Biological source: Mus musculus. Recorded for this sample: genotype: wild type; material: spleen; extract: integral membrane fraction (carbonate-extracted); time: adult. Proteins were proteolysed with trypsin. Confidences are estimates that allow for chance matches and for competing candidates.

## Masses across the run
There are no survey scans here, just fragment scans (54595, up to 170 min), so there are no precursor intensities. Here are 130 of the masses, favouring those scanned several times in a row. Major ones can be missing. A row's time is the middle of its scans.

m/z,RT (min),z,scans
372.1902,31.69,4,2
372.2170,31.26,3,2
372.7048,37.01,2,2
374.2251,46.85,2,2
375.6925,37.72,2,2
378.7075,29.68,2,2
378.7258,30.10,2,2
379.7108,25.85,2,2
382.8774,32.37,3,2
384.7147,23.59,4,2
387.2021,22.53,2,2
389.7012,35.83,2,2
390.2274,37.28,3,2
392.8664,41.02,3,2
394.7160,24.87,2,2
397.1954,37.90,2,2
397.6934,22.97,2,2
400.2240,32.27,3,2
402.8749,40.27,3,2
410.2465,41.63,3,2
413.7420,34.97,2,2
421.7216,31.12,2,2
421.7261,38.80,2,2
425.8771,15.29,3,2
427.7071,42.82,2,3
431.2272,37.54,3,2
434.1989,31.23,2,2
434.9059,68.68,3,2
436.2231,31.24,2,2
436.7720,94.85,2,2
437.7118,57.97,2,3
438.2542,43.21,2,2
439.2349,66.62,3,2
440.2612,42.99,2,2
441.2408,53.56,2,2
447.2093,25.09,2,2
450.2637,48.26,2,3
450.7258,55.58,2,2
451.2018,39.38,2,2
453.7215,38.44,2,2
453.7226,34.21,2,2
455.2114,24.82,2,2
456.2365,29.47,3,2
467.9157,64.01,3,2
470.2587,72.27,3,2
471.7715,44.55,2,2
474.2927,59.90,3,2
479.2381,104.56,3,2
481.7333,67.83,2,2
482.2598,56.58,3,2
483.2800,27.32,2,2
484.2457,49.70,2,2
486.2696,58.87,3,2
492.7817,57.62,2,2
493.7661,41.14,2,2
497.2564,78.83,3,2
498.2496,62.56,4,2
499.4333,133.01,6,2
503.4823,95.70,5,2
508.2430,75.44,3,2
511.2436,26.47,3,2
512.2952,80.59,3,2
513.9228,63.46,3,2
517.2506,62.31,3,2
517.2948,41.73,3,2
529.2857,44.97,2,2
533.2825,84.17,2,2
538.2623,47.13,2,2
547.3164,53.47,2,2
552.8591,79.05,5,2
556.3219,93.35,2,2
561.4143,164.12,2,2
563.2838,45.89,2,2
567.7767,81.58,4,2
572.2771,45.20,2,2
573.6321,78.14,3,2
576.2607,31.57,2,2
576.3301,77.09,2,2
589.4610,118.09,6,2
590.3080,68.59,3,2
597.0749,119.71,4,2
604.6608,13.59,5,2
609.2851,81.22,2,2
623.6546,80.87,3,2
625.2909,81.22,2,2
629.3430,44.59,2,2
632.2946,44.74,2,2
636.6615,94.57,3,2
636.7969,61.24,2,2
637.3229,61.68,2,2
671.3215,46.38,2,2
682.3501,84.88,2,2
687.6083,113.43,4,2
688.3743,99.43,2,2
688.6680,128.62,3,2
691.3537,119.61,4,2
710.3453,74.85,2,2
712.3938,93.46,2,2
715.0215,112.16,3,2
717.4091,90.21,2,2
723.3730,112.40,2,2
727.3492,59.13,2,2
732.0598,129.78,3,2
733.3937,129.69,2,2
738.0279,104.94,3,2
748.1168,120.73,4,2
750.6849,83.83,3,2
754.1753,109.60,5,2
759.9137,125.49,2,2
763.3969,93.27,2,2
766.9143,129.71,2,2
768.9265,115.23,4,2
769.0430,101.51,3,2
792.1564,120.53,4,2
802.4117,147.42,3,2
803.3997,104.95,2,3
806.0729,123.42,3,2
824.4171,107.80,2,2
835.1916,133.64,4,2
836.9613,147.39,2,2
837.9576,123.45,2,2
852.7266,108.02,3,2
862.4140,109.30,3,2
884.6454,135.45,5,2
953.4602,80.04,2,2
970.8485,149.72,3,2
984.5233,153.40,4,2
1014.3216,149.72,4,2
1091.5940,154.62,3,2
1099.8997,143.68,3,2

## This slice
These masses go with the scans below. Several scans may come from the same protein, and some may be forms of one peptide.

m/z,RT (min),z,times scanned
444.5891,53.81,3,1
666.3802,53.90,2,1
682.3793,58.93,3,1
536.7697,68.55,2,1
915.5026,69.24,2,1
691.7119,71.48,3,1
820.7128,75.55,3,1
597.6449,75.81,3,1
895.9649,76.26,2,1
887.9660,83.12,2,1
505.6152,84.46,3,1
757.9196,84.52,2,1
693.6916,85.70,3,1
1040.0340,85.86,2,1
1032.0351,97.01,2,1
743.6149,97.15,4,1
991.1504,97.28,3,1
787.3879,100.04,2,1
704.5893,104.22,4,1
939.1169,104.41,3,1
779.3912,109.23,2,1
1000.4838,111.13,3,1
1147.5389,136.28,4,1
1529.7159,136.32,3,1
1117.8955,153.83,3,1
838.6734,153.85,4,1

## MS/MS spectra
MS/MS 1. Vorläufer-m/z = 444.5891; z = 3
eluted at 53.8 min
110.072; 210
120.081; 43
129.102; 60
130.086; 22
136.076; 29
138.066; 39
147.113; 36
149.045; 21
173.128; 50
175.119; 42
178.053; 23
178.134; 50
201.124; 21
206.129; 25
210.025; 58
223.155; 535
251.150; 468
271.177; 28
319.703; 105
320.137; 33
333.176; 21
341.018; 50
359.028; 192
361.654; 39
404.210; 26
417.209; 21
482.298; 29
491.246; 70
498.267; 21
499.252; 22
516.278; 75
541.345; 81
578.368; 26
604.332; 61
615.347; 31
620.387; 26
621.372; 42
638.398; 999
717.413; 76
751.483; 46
Rank 1: SKSNVVLLSAGEK (confidence 0.90)
Source protein: B-lymphocyte antigen CD20 (Ms4a1, P19437)
Peak annotations:
* 147.113 = y1
* 333.176 = y3
* 404.210 = y4
* 491.246 = y5
* 604.332 = y6
* 717.413 = y7
* 417.209 = b4
* 516.278 = b5
* 615.347 = b6
* 129.102 = y1-H2O
* 130.086 = y1-NH3
* 498.267 = b5-H2O
* 499.252 = b5-NH3

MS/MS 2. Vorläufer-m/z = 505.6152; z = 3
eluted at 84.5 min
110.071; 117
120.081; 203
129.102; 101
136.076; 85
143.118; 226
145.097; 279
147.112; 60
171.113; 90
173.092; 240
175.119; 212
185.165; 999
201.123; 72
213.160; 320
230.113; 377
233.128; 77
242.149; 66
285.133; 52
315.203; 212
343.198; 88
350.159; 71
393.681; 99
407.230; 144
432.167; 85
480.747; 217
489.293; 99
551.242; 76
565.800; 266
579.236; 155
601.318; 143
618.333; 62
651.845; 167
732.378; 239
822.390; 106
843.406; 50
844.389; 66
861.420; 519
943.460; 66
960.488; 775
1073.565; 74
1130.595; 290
Rank 1: LVTAGIVENEWKR (confidence 0.99)
Source protein: B-lymphocyte antigen CD20 (Ms4a1, P19437)
Peak annotations:
* 175.119 = y1
* 489.293 = y3
* 618.333 = y4
* 732.378 = y5
* 861.420 = y6
* 960.488 = y7
* 480.747 = y7^2+
* 1073.565 = y8
* 1130.595 = y9
* 565.800 = y9^2+
* 601.318 = y10^2+
* 651.845 = y11^2+
* 213.160 = b2
* 843.406 = y6-H2O
* 844.389 = y6-NH3
* 943.460 = y7-NH3
* 185.165 = a2
* 143.118 = internal GI-CO
* 145.097 = internal TA-CO
* 171.113 = internal GI
* 173.092 = internal TA
* 201.123 = internal VT
* 230.113 = internal TAG
* 242.149 = internal AGI
* 343.198 = internal TAGI

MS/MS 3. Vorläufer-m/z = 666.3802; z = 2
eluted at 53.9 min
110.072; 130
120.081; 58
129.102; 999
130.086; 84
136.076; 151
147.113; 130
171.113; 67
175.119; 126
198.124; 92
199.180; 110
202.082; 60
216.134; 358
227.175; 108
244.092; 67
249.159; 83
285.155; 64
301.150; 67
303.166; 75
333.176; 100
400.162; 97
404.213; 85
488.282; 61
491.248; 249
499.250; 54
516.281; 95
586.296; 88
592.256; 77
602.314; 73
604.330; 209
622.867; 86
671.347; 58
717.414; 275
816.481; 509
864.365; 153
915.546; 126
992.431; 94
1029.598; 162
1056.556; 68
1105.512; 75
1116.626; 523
The same neutral mass as scan 1, at another charge and at about the same time. Shared peaks include that scan's b5, y1, y3, y4, y5, y6 and y7.
Rank 1: SKSNVVLLSAGEK (confidence 0.99)
Source protein: B-lymphocyte antigen CD20 (Ms4a1, P19437)
Peak annotations:
* 147.113 = y1
* 333.176 = y3
* 404.213 = y4
* 491.248 = y5
* 604.330 = y6
* 717.414 = y7
* 816.481 = y8
* 915.546 = y9
* 1029.598 = y10
* 1116.626 = y11
* 622.867 = y12^2+
* 216.134 = b2
* 303.166 = b3
* 516.281 = b5
* 129.102 = y1-H2O
* 130.086 = y1-NH3
* 198.124 = b2-H2O
* 285.155 = b3-H2O
* 499.250 = b5-NH3
* 488.282 = a5
* 199.180 = internal LL-CO
* 202.082 = internal SN
* 227.175 = internal LL
* 301.150 = internal SNV

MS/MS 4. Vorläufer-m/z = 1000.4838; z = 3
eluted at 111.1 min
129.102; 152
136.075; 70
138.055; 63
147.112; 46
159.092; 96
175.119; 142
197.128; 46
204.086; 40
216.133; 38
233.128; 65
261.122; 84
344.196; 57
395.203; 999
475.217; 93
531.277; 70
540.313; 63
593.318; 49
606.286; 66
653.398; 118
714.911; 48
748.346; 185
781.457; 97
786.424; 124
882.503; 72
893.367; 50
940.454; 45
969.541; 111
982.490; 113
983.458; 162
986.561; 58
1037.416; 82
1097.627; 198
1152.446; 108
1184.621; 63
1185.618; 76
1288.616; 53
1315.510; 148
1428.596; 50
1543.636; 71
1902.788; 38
Rank 1: [+27.9949]-RLELIQTSKPYVDIYDC[+57.0215]EPSNSSEK (confidence 0.80); something unlisted (confidence 0.20)
Source protein: B-lymphocyte antigen CD20 (Ms4a1, P19437), if the peptide is right
Peak annotations:
* 147.112 = y1
* 748.346 = y7
* 1037.416 = y9
* 1152.446 = y10
* 1315.510 = y11
* 1428.596 = y12
* 1902.788 = y16
* 540.313 = b4
* 653.398 = b5
* 781.457 = b6
* 882.503 = b7
* 969.541 = b8
* 1097.627 = b9
* 786.424 = b13^2+
* 129.102 = y1-H2O
* 475.217 = internal PYVD
* 136.075 = imm. Y

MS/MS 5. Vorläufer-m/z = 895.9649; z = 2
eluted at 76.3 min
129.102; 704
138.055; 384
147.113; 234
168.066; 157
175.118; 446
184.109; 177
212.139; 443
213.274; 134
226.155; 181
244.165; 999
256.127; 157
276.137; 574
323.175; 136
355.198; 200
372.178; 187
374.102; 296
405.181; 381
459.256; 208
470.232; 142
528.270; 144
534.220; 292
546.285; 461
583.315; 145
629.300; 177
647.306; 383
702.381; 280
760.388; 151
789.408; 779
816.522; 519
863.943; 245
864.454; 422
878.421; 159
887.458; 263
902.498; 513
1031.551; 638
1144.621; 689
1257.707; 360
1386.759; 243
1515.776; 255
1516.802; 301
Rank 1: M[+15.9949]KEEIIELSGVSSQPK (confidence 0.99)
Source protein: B-lymphocyte antigen CD20 (Ms4a1, P19437)
Peak annotations:
* 147.113 = y1
* 244.165 = y2
* 459.256 = y4
* 546.285 = y5
* 702.381 = y7
* 789.408 = y8
* 902.498 = y9
* 1144.621 = y11
* 1257.707 = y12
* 1386.759 = y13
* 1515.776 = y14
* 276.137 = b2
* 405.181 = b3
* 534.220 = b4
* 647.306 = b5
* 760.388 = b6
* 129.102 = y1-H2O
* 226.155 = y2-H2O
* 355.198 = y3-NH3
* 528.270 = y5-H2O
* 212.139 = b2-CH4SO
* 629.300 = b5-H2O
* 887.458 = p-NH3^2+
* 372.178 = internal EEI

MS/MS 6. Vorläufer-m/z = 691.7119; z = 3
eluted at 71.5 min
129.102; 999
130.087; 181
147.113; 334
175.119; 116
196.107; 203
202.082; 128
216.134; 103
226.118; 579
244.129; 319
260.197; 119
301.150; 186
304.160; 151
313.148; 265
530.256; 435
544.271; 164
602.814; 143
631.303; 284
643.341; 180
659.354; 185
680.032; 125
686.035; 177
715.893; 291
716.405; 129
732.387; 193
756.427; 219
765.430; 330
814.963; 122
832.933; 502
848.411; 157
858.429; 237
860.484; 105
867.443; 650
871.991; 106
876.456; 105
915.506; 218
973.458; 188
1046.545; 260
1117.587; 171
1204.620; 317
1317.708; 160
Rank 1: [+27.9949]-SKSNVVLLSAGEKNEQTIK (confidence 0.80); something unlisted (confidence 0.20)
Source protein: B-lymphocyte antigen CD20 (Ms4a1, P19437), if the peptide is right
Peak annotations:
* 147.113 = y1
* 260.197 = y2
* 732.387 = y6
* 860.484 = y7
* 1046.545 = y9
* 1117.587 = y10
* 1204.620 = y11
* 602.814 = y11^2+
* 1317.708 = y12
* 659.354 = y12^2+
* 715.893 = y13^2+
* 765.430 = y14^2+
* 814.963 = y15^2+
* 871.991 = y16^2+
* 915.506 = y17^2+
* 244.129 = b2
* 544.271 = b5
* 643.341 = b6
* 756.427 = b7
* 129.102 = y1-H2O
* 130.087 = y1-NH3
* 226.118 = b2-H2O
* 313.148 = b3-H2O
* 216.134 = a2
* 686.035 = p-NH3^3+
* 202.082 = internal SN
* 301.150 = internal SNV

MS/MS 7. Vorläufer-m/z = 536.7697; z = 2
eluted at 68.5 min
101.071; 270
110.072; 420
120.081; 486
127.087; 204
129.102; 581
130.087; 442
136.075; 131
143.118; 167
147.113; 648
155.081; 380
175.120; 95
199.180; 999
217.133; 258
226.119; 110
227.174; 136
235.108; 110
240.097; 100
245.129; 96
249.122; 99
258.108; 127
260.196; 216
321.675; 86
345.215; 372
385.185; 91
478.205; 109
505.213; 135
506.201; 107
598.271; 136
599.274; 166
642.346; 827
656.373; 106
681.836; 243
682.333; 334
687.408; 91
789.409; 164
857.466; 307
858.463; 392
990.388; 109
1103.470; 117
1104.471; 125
Rank 1: [+42.0106]-SGPFPAEPTK (confidence 0.99)
Source protein: B-lymphocyte antigen CD20 (Ms4a1, P19437)
Peak annotations:
* 147.113 = y1
* 345.215 = y3
* 642.346 = y6
* 321.675 = y6^2+
* 789.409 = y7
* 599.274 = b6
* 129.102 = y1-H2O
* 130.087 = y1-NH3
* 120.081 = imm. F

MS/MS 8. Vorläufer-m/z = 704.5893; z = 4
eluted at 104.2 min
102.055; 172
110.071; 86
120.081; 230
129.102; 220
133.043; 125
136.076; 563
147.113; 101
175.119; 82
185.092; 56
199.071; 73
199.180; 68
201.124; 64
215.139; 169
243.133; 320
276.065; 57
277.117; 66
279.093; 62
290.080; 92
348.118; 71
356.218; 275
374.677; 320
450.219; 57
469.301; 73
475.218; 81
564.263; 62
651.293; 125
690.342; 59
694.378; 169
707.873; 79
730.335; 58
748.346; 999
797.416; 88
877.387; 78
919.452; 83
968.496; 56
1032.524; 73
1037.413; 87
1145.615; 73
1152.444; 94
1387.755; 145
Rank 1: LELIQTSKPYVDIYDC[+57.0215]EPSNSSEK (confidence 0.99)
Source protein: B-lymphocyte antigen CD20 (Ms4a1, P19437)
Peak annotations:
* 147.113 = y1
* 450.219 = y4
* 564.263 = y5
* 651.293 = y6
* 748.346 = y7
* 374.677 = y7^2+
* 877.387 = y8
* 1037.413 = y9
* 1152.444 = y10
* 243.133 = b2
* 356.218 = b3
* 469.301 = b4
* 1387.755 = b12
* 694.378 = b12^2+
* 129.102 = y1-H2O
* 730.335 = y7-H2O
* 215.139 = a2
* 185.092 = internal PS
* 276.065 = internal DC[+57.0215]
* 290.080 = internal C[+57.0215]E
* 475.218 = internal PYVD
* 102.055 = imm. E
* 133.043 = imm. C(cam)
* 136.076 = imm. Y

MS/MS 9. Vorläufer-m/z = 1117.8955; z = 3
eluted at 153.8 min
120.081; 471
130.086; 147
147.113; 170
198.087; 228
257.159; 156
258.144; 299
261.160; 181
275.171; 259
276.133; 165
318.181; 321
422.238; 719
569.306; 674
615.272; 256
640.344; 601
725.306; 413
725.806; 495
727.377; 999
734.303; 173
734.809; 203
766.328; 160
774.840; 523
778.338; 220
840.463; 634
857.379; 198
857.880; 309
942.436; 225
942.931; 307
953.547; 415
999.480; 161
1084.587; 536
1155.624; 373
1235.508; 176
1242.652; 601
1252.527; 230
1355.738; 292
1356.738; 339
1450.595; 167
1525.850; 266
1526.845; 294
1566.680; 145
Rank 1: NSPSTQYC[+57.0215]NSIQSVFLGILSAMLISAFFQK (confidence 0.99)
Source protein: B-lymphocyte antigen CD20 (Ms4a1, P19437)
Peak annotations:
* 147.113 = y1
* 275.171 = y2
* 422.238 = y3
* 569.306 = y4
* 640.344 = y5
* 727.377 = y6
* 840.463 = y7
* 953.547 = y8
* 1084.587 = y9
* 1155.624 = y10
* 1242.652 = y11
* 1355.738 = y12
* 1525.850 = y14
* 615.272 = b6
* 778.338 = b7
* 1252.527 = b11
* 1566.680 = b14
* 130.086 = y1-NH3
* 257.159 = y2-H2O
* 258.144 = y2-NH3
* 1235.508 = b11-NH3
* 1450.595 = b13-NH3
* 261.160 = internal FL
* 276.133 = internal FQ
* 318.181 = internal FLG
* 120.081 = imm. F
* 1356.738 = y12 isotope
* 1526.845 = y14 isotope

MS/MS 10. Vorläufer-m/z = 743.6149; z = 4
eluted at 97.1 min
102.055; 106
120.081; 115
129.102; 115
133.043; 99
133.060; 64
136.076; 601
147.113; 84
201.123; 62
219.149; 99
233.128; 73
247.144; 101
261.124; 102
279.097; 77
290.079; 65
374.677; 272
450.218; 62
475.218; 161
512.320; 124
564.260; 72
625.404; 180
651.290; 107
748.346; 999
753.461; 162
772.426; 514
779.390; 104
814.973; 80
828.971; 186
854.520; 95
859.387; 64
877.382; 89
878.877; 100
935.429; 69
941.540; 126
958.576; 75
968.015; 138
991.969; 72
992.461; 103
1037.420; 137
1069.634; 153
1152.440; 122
Against scan 8, the neutral mass is about 156.10 Da heavier. Shared peaks include scan 8's y4, y5, y6, y7, y7^2+, y8, y9 and y10. Shifted by that mass, divided by the ion's charge: scan 8's b3 to 512.320 (b4 here), b4 to 625.404 (b5 here), b12^2+ to 772.426 (b13^2+ here).
Rank 1: RLELIQTSKPYVDIYDC[+57.0215]EPSNSSEK (confidence 0.99)
Source protein: B-lymphocyte antigen CD20 (Ms4a1, P19437)
Peak annotations:
* 147.113 = y1
* 450.218 = y4
* 564.260 = y5
* 651.290 = y6
* 748.346 = y7
* 374.677 = y7^2+
* 877.382 = y8
* 1037.420 = y9
* 1152.440 = y10
* 512.320 = b4
* 625.404 = b5
* 753.461 = b6
* 854.520 = b7
* 941.540 = b8
* 1069.634 = b9
* 772.426 = b13^2+
* 828.971 = b14^2+
* 968.015 = b16^2+
* 129.102 = y1-H2O
* 859.387 = y8-H2O
* 233.128 = internal PY-CO
* 261.124 = internal PY
* 279.097 = internal YD
* 290.079 = internal C[+57.0215]E
* 475.218 = internal PYVD
* 102.055 = imm. E
* 133.043 = imm. C(cam)
* 136.076 = imm. Y

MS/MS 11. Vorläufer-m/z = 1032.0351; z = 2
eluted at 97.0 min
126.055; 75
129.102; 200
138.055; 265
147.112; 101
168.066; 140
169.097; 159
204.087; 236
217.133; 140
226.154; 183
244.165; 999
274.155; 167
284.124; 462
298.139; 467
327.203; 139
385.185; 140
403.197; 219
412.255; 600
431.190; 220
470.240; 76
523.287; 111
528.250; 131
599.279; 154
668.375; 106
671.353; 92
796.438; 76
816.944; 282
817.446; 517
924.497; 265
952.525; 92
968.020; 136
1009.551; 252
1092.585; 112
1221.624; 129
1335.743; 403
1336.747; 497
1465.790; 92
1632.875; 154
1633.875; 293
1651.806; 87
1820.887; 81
Compared with scan 7, this peptide measures about 990.53 Da heavier. Shared peaks include scan 7's b6 and y1. Moved by the same mass, divided by the ion's charge: that scan's y3 to 1335.743 (y13 here), y6 to 1632.875 (y16 here), y6^2+ to 816.944 (y16^2+ here).
Rank 1: [+42.0106]-SGPFPAEPTKGPLAMQPAPK (confidence 0.99)
Source protein: B-lymphocyte antigen CD20 (Ms4a1, P19437)
Peak annotations:
* 147.112 = y1
* 244.165 = y2
* 412.255 = y4
* 671.353 = y6
* 952.525 = y9
* 1009.551 = y10
* 1335.743 = y13
* 668.375 = y13^2+
* 1632.875 = y16
* 816.944 = y16^2+
* 284.124 = b3
* 431.190 = b4
* 528.250 = b5
* 599.279 = b6
* 1651.806 = b16
* 129.102 = y1-H2O
* 226.154 = y2-H2O
* 523.287 = y5-NH3
* 403.197 = a4
* 169.097 = internal PA
* 298.139 = internal PAE
* 327.203 = internal PTK
* 817.446 = y16^2+ isotope
* 1336.747 = y13 isotope
* 1633.875 = y16 isotope

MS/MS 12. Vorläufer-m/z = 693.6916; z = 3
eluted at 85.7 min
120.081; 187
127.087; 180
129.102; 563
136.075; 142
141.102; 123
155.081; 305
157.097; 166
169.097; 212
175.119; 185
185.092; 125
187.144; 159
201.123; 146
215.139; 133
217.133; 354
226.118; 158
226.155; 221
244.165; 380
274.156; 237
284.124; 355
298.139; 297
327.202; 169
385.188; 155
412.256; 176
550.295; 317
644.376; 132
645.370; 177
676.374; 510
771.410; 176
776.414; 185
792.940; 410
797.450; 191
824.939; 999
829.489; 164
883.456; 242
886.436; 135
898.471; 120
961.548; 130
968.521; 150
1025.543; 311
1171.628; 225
Compared with scan 11, this peptide measures about 16.00 Da heavier. Shared peaks include scan 11's b3, y2 and y4. Shifted by that mass, divided by the ion's charge: that scan's y9 to 968.521, y10 to 1025.543, y13^2+ to 676.374, y16^2+ to 824.939.
Rank 1: [+42.0106]-SGPFPAEPTKGPLAM[+15.9949]QPAPK (confidence 0.90)
Source protein: B-lymphocyte antigen CD20 (Ms4a1, P19437)
Peak annotations:
* 244.165 = y2
* 412.256 = y4
* 968.521 = y9
* 1025.543 = y10
* 676.374 = y13^2+
* 776.414 = y15^2+
* 824.939 = y16^2+
* 898.471 = y17^2+
* 284.124 = b3
* 129.102 = y1-H2O
* 226.155 = y2-H2O
* 961.548 = y10-CH4SO
* 644.376 = y13-CH4SO^2+
* 792.940 = y16-CH4SO^2+
* 298.139 = internal PAE
* 327.202 = internal PTK
* 120.081 = imm. F

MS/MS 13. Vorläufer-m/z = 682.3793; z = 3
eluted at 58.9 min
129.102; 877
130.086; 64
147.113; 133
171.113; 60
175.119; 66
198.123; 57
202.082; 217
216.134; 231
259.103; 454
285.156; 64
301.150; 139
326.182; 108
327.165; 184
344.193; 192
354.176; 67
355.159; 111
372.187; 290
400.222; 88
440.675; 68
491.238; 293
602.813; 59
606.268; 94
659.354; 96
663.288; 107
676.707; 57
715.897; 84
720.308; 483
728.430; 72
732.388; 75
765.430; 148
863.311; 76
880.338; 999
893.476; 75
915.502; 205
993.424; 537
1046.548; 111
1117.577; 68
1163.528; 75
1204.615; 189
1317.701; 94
Against scan 3, the neutral mass is about 713.37 Da heavier. The peaks in common include scan 3's b2 and y1. Shifted by that mass: that scan's y3 to 1046.548 (y9 here), y4 to 1117.577 (y10 here), y5 to 1204.615 (y11 here), y6 to 1317.701 (y12 here).
Rank 1: SKSNVVLLSAGEKNEQTIK (confidence 0.99)
Source protein: B-lymphocyte antigen CD20 (Ms4a1, P19437)
Peak annotations:
* 147.113 = y1
* 732.388 = y6
* 1046.548 = y9
* 1117.577 = y10
* 1204.615 = y11
* 602.813 = y11^2+
* 1317.701 = y12
* 659.354 = y12^2+
* 715.897 = y13^2+
* 765.430 = y14^2+
* 915.502 = y17^2+
* 216.134 = b2
* 728.430 = b7
* 893.476 = b17^2+
* 129.102 = y1-H2O
* 130.086 = y1-NH3
* 198.123 = b2-H2O
* 285.156 = b3-H2O
* 676.707 = p-NH3^3+
* 301.150 = internal SNV
* 354.176 = internal EKN-H2O
* 372.187 = internal EKN
* 400.222 = internal SNVV

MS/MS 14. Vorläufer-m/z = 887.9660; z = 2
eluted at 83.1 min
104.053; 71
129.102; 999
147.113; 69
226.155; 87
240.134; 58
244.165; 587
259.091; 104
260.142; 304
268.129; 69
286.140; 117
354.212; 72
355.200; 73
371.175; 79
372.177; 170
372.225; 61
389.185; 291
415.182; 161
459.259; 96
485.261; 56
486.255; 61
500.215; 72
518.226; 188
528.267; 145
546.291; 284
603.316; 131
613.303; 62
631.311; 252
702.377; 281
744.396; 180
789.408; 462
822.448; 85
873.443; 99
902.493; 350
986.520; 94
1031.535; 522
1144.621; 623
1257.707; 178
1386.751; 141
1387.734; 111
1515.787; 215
Against scan 5, this peptide measures about 16.00 Da lighter. The peaks in common include scan 5's y5, y7, y8, y9, y11, y12, y13 and y14. Shifted by that mass: that scan's b2 to 260.142, b3 to 389.185, b4 to 518.226, b5 to 631.311, b6 to 744.396.
Rank 1: MKEEIIELSGVSSQPK (confidence 0.99)
Source protein: B-lymphocyte antigen CD20 (Ms4a1, P19437)
Peak annotations:
* 147.113 = y1
* 244.165 = y2
* 372.225 = y3
* 459.259 = y4
* 546.291 = y5
* 702.377 = y7
* 789.408 = y8
* 902.493 = y9
* 1031.535 = y10
* 1144.621 = y11
* 1257.707 = y12
* 1386.751 = y13
* 1515.787 = y14
* 822.448 = y15^2+
* 260.142 = b2
* 389.185 = b3
* 518.226 = b4
* 631.311 = b5
* 744.396 = b6
* 873.443 = b7
* 986.520 = b8
* 129.102 = y1-H2O
* 226.155 = y2-H2O
* 354.212 = y3-H2O
* 355.200 = y3-NH3
* 371.175 = b3-H2O
* 500.215 = b4-H2O
* 613.303 = b5-H2O
* 603.316 = a5
* 259.091 = internal EE
* 372.177 = internal EEI
* 485.261 = internal EEII
* 104.053 = imm. M

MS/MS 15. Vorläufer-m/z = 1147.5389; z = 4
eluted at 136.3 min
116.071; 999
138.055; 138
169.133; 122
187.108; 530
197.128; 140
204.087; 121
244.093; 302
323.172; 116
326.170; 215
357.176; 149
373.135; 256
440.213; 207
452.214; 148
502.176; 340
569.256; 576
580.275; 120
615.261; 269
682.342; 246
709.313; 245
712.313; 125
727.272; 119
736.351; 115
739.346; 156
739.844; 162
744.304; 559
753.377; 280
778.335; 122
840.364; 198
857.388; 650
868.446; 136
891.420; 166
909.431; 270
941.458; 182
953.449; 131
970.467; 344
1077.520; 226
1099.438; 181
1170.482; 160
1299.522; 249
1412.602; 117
Rank 1: NEEEIEIIPVQEEEEEEAEINFPAPPQEQESLPVENEIAP (confidence 0.90)
Source protein: B-lymphocyte antigen CD20 (Ms4a1, P19437)
Peak annotations:
* 116.071 = y1
* 187.108 = y2
* 868.446 = y8
* 244.093 = b2
* 373.135 = b3
* 502.176 = b4
* 615.261 = b5
* 744.304 = b6
* 857.388 = b7
* 970.467 = b8
* 753.377 = y7-H2O
* 727.272 = b6-NH3
* 840.364 = b7-NH3
* 953.449 = b8-NH3
* 169.133 = internal PV-CO
* 197.128 = internal PV
* 323.172 = internal PPQ
* 326.170 = internal PVE
* 357.176 = internal VQE
* 440.213 = internal PVEN
* 452.214 = internal PPQE
* 569.256 = internal PVENE
* 580.275 = internal PPQEQ
* 682.342 = internal PVENEI
* 709.313 = internal PPQEQE
* 712.313 = internal PVQEEE

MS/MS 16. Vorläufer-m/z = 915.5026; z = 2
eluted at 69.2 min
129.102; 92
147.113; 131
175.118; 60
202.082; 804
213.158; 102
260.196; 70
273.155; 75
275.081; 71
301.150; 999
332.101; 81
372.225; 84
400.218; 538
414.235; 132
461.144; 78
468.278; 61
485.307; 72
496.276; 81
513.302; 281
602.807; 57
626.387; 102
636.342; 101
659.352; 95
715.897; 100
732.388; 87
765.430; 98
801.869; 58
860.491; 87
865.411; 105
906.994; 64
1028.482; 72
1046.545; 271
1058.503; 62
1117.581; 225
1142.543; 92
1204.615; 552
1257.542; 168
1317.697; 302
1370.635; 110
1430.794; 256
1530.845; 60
Compared with scan 13, this peptide measures about 215.13 Da lighter. Shared peaks include scan 13's y9, y10, y11, y11^2+, y12, y12^2+, y13^2+ and y14^2+. Shifted by that mass: that scan's b7 to 513.302 (b5 here).
Rank 1: SNVVLLSAGEKNEQTIK (confidence 0.99)
Source protein: B-lymphocyte antigen CD20 (Ms4a1, P19437)
Peak annotations:
* 147.113 = y1
* 260.196 = y2
* 732.388 = y6
* 1046.545 = y9
* 1117.581 = y10
* 1204.615 = y11
* 602.807 = y11^2+
* 1317.697 = y12
* 659.352 = y12^2+
* 1430.794 = y13
* 715.897 = y13^2+
* 765.430 = y14^2+
* 202.082 = b2
* 301.150 = b3
* 400.218 = b4
* 513.302 = b5
* 626.387 = b6
* 129.102 = y1-H2O
* 496.276 = b5-NH3
* 273.155 = a3
* 372.225 = a4
* 485.307 = a5
* 906.994 = p-NH3^2+
* 213.158 = internal VL

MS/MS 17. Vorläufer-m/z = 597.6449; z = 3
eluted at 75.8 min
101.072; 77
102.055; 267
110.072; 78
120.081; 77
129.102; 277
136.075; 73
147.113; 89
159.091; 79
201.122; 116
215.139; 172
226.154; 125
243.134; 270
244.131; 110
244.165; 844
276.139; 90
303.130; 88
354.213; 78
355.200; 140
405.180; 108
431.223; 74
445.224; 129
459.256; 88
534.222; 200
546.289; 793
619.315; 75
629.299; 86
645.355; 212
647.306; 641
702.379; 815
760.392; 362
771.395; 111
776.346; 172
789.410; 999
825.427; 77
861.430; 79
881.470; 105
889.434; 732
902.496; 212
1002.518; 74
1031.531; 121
Same neutral mass as scan 5, at another charge and at about the same time. Recurring here: that scan's b6, y1, y2, y4, y5, y7, y8 and y9.
Rank 1: M[+15.9949]KEEIIELSGVSSQPK (confidence 0.99)
Source protein: B-lymphocyte antigen CD20 (Ms4a1, P19437)
Peak annotations:
* 147.113 = y1
* 244.165 = y2
* 459.256 = y4
* 546.289 = y5
* 645.355 = y6
* 702.379 = y7
* 789.410 = y8
* 902.496 = y9
* 1031.531 = y10
* 276.139 = b2
* 405.180 = b3
* 534.222 = b4
* 647.306 = b5
* 760.392 = b6
* 889.434 = b7
* 445.224 = b7^2+
* 1002.518 = b8
* 129.102 = y1-H2O
* 226.154 = y2-H2O
* 354.213 = y3-H2O
* 355.200 = y3-NH3
* 771.395 = y8-H2O
* 629.299 = b5-H2O
* 619.315 = a5
* 201.122 = internal LS
* 215.139 = internal EI-CO
* 243.134 = internal EI
* 244.131 = internal SGV
* 303.130 = internal SSQ
* 101.072 = imm. Q
* 102.055 = imm. E

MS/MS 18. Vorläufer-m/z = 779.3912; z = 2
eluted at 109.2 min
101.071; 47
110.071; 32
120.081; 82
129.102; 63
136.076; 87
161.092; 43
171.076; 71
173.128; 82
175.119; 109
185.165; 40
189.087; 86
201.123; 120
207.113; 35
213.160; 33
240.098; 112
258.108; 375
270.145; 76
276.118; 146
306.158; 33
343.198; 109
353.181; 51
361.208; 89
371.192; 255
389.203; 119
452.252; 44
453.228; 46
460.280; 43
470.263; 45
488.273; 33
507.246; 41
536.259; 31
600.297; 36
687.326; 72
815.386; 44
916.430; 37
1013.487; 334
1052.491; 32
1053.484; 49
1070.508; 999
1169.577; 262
Rank 1: TSSLVGPTQSFFMR (confidence 0.99)
Source protein: B-lymphocyte antigen CD20 (Ms4a1, P19437)
Peak annotations:
* 175.119 = y1
* 306.158 = y2
* 453.228 = y3
* 600.297 = y4
* 687.326 = y5
* 815.386 = y6
* 916.430 = y7
* 1013.487 = y8
* 507.246 = y8^2+
* 1070.508 = y9
* 1169.577 = y10
* 189.087 = b2
* 276.118 = b3
* 389.203 = b4
* 488.273 = b5
* 1052.491 = y9-H2O
* 1053.484 = y9-NH3
* 171.076 = b2-H2O
* 258.108 = b3-H2O
* 371.192 = b4-H2O
* 470.263 = b5-H2O
* 161.092 = a2
* 361.208 = a4
* 173.128 = internal SL-CO
* 185.165 = internal LV-CO
* 201.123 = internal SL
* 213.160 = internal LV
* 101.071 = imm. Q
* 120.081 = imm. F

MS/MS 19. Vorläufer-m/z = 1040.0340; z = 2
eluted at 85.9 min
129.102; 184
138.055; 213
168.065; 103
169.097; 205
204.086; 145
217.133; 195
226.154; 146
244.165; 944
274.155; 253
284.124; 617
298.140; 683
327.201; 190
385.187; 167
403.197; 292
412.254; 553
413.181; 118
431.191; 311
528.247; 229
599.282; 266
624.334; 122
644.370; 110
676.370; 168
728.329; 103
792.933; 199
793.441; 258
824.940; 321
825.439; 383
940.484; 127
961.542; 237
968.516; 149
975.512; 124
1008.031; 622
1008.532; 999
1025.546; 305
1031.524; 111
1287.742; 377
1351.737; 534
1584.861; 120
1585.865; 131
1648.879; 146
Same neutral mass as scan 12, at another charge and at about the same time. Recurring here: that scan's b3, y2, y4, y9, y10, y13^2+ and y16^2+.
Rank 1: [+42.0106]-SGPFPAEPTKGPLAM[+15.9949]QPAPK (confidence 0.99)
Source protein: B-lymphocyte antigen CD20 (Ms4a1, P19437)
Peak annotations:
* 244.165 = y2
* 412.254 = y4
* 968.516 = y9
* 1025.546 = y10
* 1351.737 = y13
* 676.370 = y13^2+
* 1648.879 = y16
* 824.940 = y16^2+
* 975.512 = y19^2+
* 284.124 = b3
* 431.191 = b4
* 528.247 = b5
* 599.282 = b6
* 728.329 = b7
* 129.102 = y1-H2O
* 226.154 = y2-H2O
* 961.542 = y10-CH4SO
* 1008.532 = y10-NH3
* 1287.742 = y13-CH4SO
* 644.370 = y13-CH4SO^2+
* 413.181 = b4-H2O
* 403.197 = a4
* 1008.031 = p-CH4SO^2+
* 1031.524 = p-NH3^2+
* 169.097 = internal PA
* 298.140 = internal PAE
* 327.201 = internal PTK
* 624.334 = internal PAEPTK
* 825.439 = y16^2+ isotope

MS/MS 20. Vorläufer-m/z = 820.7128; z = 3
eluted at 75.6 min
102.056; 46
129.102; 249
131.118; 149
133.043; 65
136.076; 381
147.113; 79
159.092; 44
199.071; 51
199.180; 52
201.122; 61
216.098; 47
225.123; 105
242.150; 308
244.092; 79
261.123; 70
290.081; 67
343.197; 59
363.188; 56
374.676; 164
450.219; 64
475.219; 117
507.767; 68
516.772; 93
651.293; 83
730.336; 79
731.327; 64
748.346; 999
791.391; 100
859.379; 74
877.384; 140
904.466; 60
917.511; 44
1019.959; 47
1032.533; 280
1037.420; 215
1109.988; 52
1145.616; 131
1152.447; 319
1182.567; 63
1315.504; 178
Relative to scan 8, the neutral mass is about 355.21 Da lighter. Recurring here: scan 8's y1, y4, y6, y7, y7^2+, y8, y9 and y10. Shifted by that mass, divided by the ion's charge: that scan's b12 to 1032.533 (b9 here), b12^2+ to 516.772 (b9^2+ here).
Rank 1: IQTSKPYVDIYDC[+57.0215]EPSNSSEK (confidence 0.99)
Source protein: B-lymphocyte antigen CD20 (Ms4a1, P19437)
Peak annotations:
* 147.113 = y1
* 363.188 = y3
* 450.219 = y4
* 651.293 = y6
* 748.346 = y7
* 374.676 = y7^2+
* 877.384 = y8
* 1037.420 = y9
* 1152.447 = y10
* 1315.504 = y11
* 1109.988 = y19^2+
* 242.150 = b2
* 343.197 = b3
* 917.511 = b8
* 1032.533 = b9
* 516.772 = b9^2+
* 1145.616 = b10
* 129.102 = y1-H2O
* 730.336 = y7-H2O
* 731.327 = y7-NH3
* 859.379 = y8-H2O
* 225.123 = b2-NH3
* 507.767 = b9-H2O^2+
* 261.123 = internal PY
* 290.081 = internal C[+57.0215]E
* 475.219 = internal PYVD
* 102.056 = imm. E
* 133.043 = imm. C(cam)
* 136.076 = imm. Y

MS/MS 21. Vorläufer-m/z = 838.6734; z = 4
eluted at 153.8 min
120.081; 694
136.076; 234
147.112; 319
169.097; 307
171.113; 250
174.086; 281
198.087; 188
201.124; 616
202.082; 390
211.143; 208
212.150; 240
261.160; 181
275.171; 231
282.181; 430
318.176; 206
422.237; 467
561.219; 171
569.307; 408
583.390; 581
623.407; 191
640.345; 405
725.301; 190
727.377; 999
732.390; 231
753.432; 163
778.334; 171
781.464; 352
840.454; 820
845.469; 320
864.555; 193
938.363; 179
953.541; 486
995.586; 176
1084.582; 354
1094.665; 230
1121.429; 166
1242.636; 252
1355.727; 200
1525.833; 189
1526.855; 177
The same neutral mass as scan 9, in a different charge state and at about the same time. Shared peaks include that scan's y4, y5, y6, y7, y8, y9, y12 and y14.
Rank 1: NSPSTQYC[+57.0215]NSIQSVFLGILSAMLISAFFQK (confidence 0.99)
Source protein: B-lymphocyte antigen CD20 (Ms4a1, P19437)
Peak annotations:
* 147.112 = y1
* 275.171 = y2
* 422.237 = y3
* 569.307 = y4
* 640.345 = y5
* 727.377 = y6
* 840.454 = y7
* 953.541 = y8
* 1084.582 = y9
* 1355.727 = y12
* 1525.833 = y14
* 202.082 = b2
* 778.334 = b7
* 938.363 = b8
* 1121.429 = b10-H2O
* 174.086 = a2
* 171.113 = internal LG
* 201.124 = internal SI
* 261.160 = internal FL
* 120.081 = imm. F
* 136.076 = imm. Y

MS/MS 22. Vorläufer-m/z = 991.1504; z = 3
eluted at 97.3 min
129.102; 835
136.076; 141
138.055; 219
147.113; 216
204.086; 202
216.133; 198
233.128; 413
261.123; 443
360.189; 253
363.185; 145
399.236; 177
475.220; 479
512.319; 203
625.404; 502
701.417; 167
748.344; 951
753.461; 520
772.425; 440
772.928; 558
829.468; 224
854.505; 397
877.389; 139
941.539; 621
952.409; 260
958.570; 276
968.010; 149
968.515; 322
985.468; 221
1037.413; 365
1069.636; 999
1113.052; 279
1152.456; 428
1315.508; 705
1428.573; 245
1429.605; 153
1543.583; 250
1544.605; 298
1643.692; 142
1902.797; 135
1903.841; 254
The same neutral mass as scan 10, at another charge and at about the same time. The peaks in common include that scan's b9, b13^2+, b16^2+, y1, y7, y8, y9 and y10.
Rank 1: RLELIQTSKPYVDIYDC[+57.0215]EPSNSSEK (confidence 0.99)
Source protein: B-lymphocyte antigen CD20 (Ms4a1, P19437)
Peak annotations:
* 147.113 = y1
* 363.185 = y3
* 748.344 = y7
* 877.389 = y8
* 1037.413 = y9
* 1152.456 = y10
* 1315.508 = y11
* 1428.573 = y12
* 1902.797 = y16
* 399.236 = b3
* 512.319 = b4
* 625.404 = b5
* 753.461 = b6
* 854.505 = b7
* 941.539 = b8
* 1069.636 = b9
* 772.425 = b13^2+
* 968.010 = b16^2+
* 129.102 = y1-H2O
* 985.468 = p-NH3^3+
* 216.133 = internal SK
* 233.128 = internal PY-CO
* 261.123 = internal PY
* 360.189 = internal PYV
* 475.220 = internal PYVD
* 136.076 = imm. Y
* 772.928 = b13^2+ isotope
* 968.515 = b16^2+ isotope

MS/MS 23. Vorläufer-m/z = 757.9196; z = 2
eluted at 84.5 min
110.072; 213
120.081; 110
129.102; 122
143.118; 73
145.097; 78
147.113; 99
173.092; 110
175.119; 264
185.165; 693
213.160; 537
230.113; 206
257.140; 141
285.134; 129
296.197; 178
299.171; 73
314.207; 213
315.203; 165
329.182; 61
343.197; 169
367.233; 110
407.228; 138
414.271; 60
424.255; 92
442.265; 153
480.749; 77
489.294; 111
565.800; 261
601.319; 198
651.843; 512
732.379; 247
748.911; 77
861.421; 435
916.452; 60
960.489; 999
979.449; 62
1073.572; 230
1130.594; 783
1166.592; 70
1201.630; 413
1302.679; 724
Same neutral mass as scan 2, in a different charge state and at about the same time. Recurring here: scan 2's y6, y7, y7^2+, y8, y9, y9^2+, y10^2+ and y11^2+.
Rank 1: LVTAGIVENEWKR (confidence 0.99)
Source protein: B-lymphocyte antigen CD20 (Ms4a1, P19437)
Peak annotations:
* 175.119 = y1
* 489.294 = y3
* 732.379 = y5
* 861.421 = y6
* 960.489 = y7
* 480.749 = y7^2+
* 1073.572 = y8
* 1130.594 = y9
* 565.800 = y9^2+
* 1201.630 = y10
* 601.319 = y10^2+
* 1302.679 = y11
* 651.843 = y11^2+
* 213.160 = b2
* 314.207 = b3
* 442.265 = b5
* 296.197 = b3-H2O
* 367.233 = b4-H2O
* 424.255 = b5-H2O
* 185.165 = a2
* 414.271 = a5
* 748.911 = p-H2O^2+
* 145.097 = internal TA-CO
* 173.092 = internal TA
* 230.113 = internal TAG
* 329.182 = internal VTAG
* 343.197 = internal TAGI

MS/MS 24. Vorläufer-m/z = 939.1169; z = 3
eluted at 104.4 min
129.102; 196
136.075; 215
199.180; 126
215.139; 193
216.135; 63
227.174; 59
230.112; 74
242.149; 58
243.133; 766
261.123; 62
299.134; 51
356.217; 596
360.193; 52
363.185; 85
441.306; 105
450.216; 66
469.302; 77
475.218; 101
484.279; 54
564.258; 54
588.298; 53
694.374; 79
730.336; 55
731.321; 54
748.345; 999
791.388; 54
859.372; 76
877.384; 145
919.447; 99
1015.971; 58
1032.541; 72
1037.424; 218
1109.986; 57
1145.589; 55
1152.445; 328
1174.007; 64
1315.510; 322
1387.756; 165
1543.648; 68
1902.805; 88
The same neutral mass as scan 8, in a different charge state and at about the same time. Shared peaks include scan 8's b12, b12^2+, y4, y5, y7, y8, y9 and y10.
Rank 1: LELIQTSKPYVDIYDC[+57.0215]EPSNSSEK (confidence 0.99)
Source protein: B-lymphocyte antigen CD20 (Ms4a1, P19437)
Peak annotations:
* 363.185 = y3
* 450.216 = y4
* 564.258 = y5
* 748.345 = y7
* 877.384 = y8
* 1037.424 = y9
* 1152.445 = y10
* 1315.510 = y11
* 1543.648 = y13
* 1902.805 = y16
* 1015.971 = y17^2+
* 1109.986 = y19^2+
* 1174.007 = y20^2+
* 243.133 = b2
* 356.217 = b3
* 469.302 = b4
* 1387.756 = b12
* 694.374 = b12^2+
* 129.102 = y1-H2O
* 730.336 = y7-H2O
* 731.321 = y7-NH3
* 859.372 = y8-H2O
* 215.139 = a2
* 441.306 = a4
* 199.180 = internal LI-CO
* 216.135 = internal SK
* 227.174 = internal LI
* 230.112 = internal QT
* 242.149 = internal IQ
* 261.123 = internal PY
* 299.134 = internal PSN
* 360.193 = internal PYV
* 475.218 = internal PYVD
* 484.279 = internal ELIQ
* 588.298 = internal PYVDI
* 136.075 = imm. Y

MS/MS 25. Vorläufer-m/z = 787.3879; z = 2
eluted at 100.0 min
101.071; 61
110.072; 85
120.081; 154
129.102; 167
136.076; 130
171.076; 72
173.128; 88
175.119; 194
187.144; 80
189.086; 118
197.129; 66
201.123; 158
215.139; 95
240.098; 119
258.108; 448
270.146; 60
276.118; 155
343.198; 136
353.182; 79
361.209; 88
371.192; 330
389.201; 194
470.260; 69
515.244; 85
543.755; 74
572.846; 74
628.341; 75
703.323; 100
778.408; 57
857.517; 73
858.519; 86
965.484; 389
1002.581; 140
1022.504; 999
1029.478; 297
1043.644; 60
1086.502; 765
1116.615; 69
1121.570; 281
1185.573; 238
Compared with scan 18, this peptide measures about 15.99 Da heavier. Shared peaks include scan 18's b2, b3, b4 and y1. Shifted by that mass, divided by the ion's charge: scan 18's y5 to 703.323, y8 to 1029.478, y8^2+ to 515.244, y9 to 1086.502, y10 to 1185.573.
Rank 1: TSSLVGPTQSFFM[+15.9949]R (confidence 0.99)
Source protein: B-lymphocyte antigen CD20 (Ms4a1, P19437)
Peak annotations:
* 175.119 = y1
* 703.323 = y5
* 1029.478 = y8
* 515.244 = y8^2+
* 1086.502 = y9
* 543.755 = y9^2+
* 1185.573 = y10
* 189.086 = b2
* 276.118 = b3
* 389.201 = b4
* 965.484 = y8-CH4SO
* 1022.504 = y9-CH4SO
* 1121.570 = y10-CH4SO
* 171.076 = b2-H2O
* 258.108 = b3-H2O
* 371.192 = b4-H2O
* 470.260 = b5-H2O
* 361.209 = a4
* 173.128 = internal SL-CO
* 201.123 = internal SL
* 101.071 = imm. Q
* 120.081 = imm. F

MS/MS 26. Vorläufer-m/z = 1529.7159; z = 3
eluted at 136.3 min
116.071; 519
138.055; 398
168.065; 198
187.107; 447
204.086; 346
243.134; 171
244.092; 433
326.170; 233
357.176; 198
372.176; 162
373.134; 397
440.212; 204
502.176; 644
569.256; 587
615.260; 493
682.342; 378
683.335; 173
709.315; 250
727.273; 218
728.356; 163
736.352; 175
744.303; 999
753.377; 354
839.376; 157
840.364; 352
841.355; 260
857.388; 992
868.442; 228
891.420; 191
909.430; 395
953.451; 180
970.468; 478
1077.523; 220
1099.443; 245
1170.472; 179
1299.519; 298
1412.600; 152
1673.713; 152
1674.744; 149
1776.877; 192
The same neutral mass as scan 15, at another charge and at about the same time. Recurring here: scan 15's b4, b5, b6, b7, b8, y1, y2 and y8.
Rank 1: NEEEIEIIPVQEEEEEEAEINFPAPPQEQESLPVENEIAP (confidence 0.90)
Source protein: B-lymphocyte antigen CD20 (Ms4a1, P19437)
Peak annotations:
* 116.071 = y1
* 187.107 = y2
* 868.442 = y8
* 1776.877 = y16
* 244.092 = b2
* 373.134 = b3
* 502.176 = b4
* 615.260 = b5
* 744.303 = b6
* 857.388 = b7
* 970.468 = b8
* 753.377 = y7-H2O
* 727.273 = b6-NH3
* 839.376 = b7-H2O
* 840.364 = b7-NH3
* 953.451 = b8-NH3
* 243.134 = internal EI
* 326.170 = internal PVE
* 357.176 = internal VQE
* 372.176 = internal EEI
* 440.212 = internal PVEN
* 569.256 = internal PVENE
* 682.342 = internal PVENEI
* 709.315 = internal PPQEQE

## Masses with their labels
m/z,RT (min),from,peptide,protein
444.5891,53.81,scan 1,SKSNVVLLSAGEK,Ms4a1
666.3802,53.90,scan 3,SKSNVVLLSAGEK,Ms4a1
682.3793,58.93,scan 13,SKSNVVLLSAGEKNEQTIK,Ms4a1
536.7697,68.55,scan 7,[+42.0106]-SGPFPAEPTK,Ms4a1
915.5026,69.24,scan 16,SNVVLLSAGEKNEQTIK,Ms4a1
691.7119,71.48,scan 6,[+27.9949]-SKSNVVLLSAGEKNEQTIK (uncertain),"Ms4a1, if the peptide is right"
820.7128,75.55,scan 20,IQTSKPYVDIYDC[+57.0215]EPSNSSEK,Ms4a1
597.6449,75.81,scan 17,M[+15.9949]KEEIIELSGVSSQPK,Ms4a1
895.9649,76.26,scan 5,M[+15.9949]KEEIIELSGVSSQPK,Ms4a1
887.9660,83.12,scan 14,MKEEIIELSGVSSQPK,Ms4a1
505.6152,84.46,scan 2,LVTAGIVENEWKR,Ms4a1
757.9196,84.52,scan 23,LVTAGIVENEWKR,Ms4a1
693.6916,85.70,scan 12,[+42.0106]-SGPFPAEPTKGPLAM[+15.9949]QPAPK,Ms4a1
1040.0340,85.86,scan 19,[+42.0106]-SGPFPAEPTKGPLAM[+15.9949]QPAPK,Ms4a1
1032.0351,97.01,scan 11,[+42.0106]-SGPFPAEPTKGPLAMQPAPK,Ms4a1
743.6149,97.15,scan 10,RLELIQTSKPYVDIYDC[+57.0215]EPSNSSEK,Ms4a1
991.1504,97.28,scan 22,RLELIQTSKPYVDIYDC[+57.0215]EPSNSSEK,Ms4a1
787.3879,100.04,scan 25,TSSLVGPTQSFFM[+15.9949]R,Ms4a1
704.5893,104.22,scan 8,LELIQTSKPYVDIYDC[+57.0215]EPSNSSEK,Ms4a1
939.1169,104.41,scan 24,LELIQTSKPYVDIYDC[+57.0215]EPSNSSEK,Ms4a1
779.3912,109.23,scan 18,TSSLVGPTQSFFMR,Ms4a1
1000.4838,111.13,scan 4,[+27.9949]-RLELIQTSKPYVDIYDC[+57.0215]EPSNSSEK (uncertain),"Ms4a1, if the peptide is right"
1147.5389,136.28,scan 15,NEEEIEIIPVQEEEEEEAEINFPAPPQEQESLPVENEIAP,Ms4a1
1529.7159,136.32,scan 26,NEEEIEIIPVQEEEEEEAEINFPAPPQEQESLPVENEIAP,Ms4a1
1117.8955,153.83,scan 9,NSPSTQYC[+57.0215]NSIQSVFLGILSAMLISAFFQK,Ms4a1
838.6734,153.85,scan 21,NSPSTQYC[+57.0215]NSIQSVFLGILSAMLISAFFQK,Ms4a1

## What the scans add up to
- Scans 1, 2, 3, 5, 7, 8, 9, 10, 11, 12, 13, 14, 15, 16, 17, 18, 19, 20, 21, 22, 23, 24, 25 and 26: 13 peptides of B-lymphocyte antigen CD20 (Ms4a1, P19437). These scans cover residues 2-21, 27-40, 145-212 and 217-291 of its 291 residues. Scans 4 and 6 may belong here too.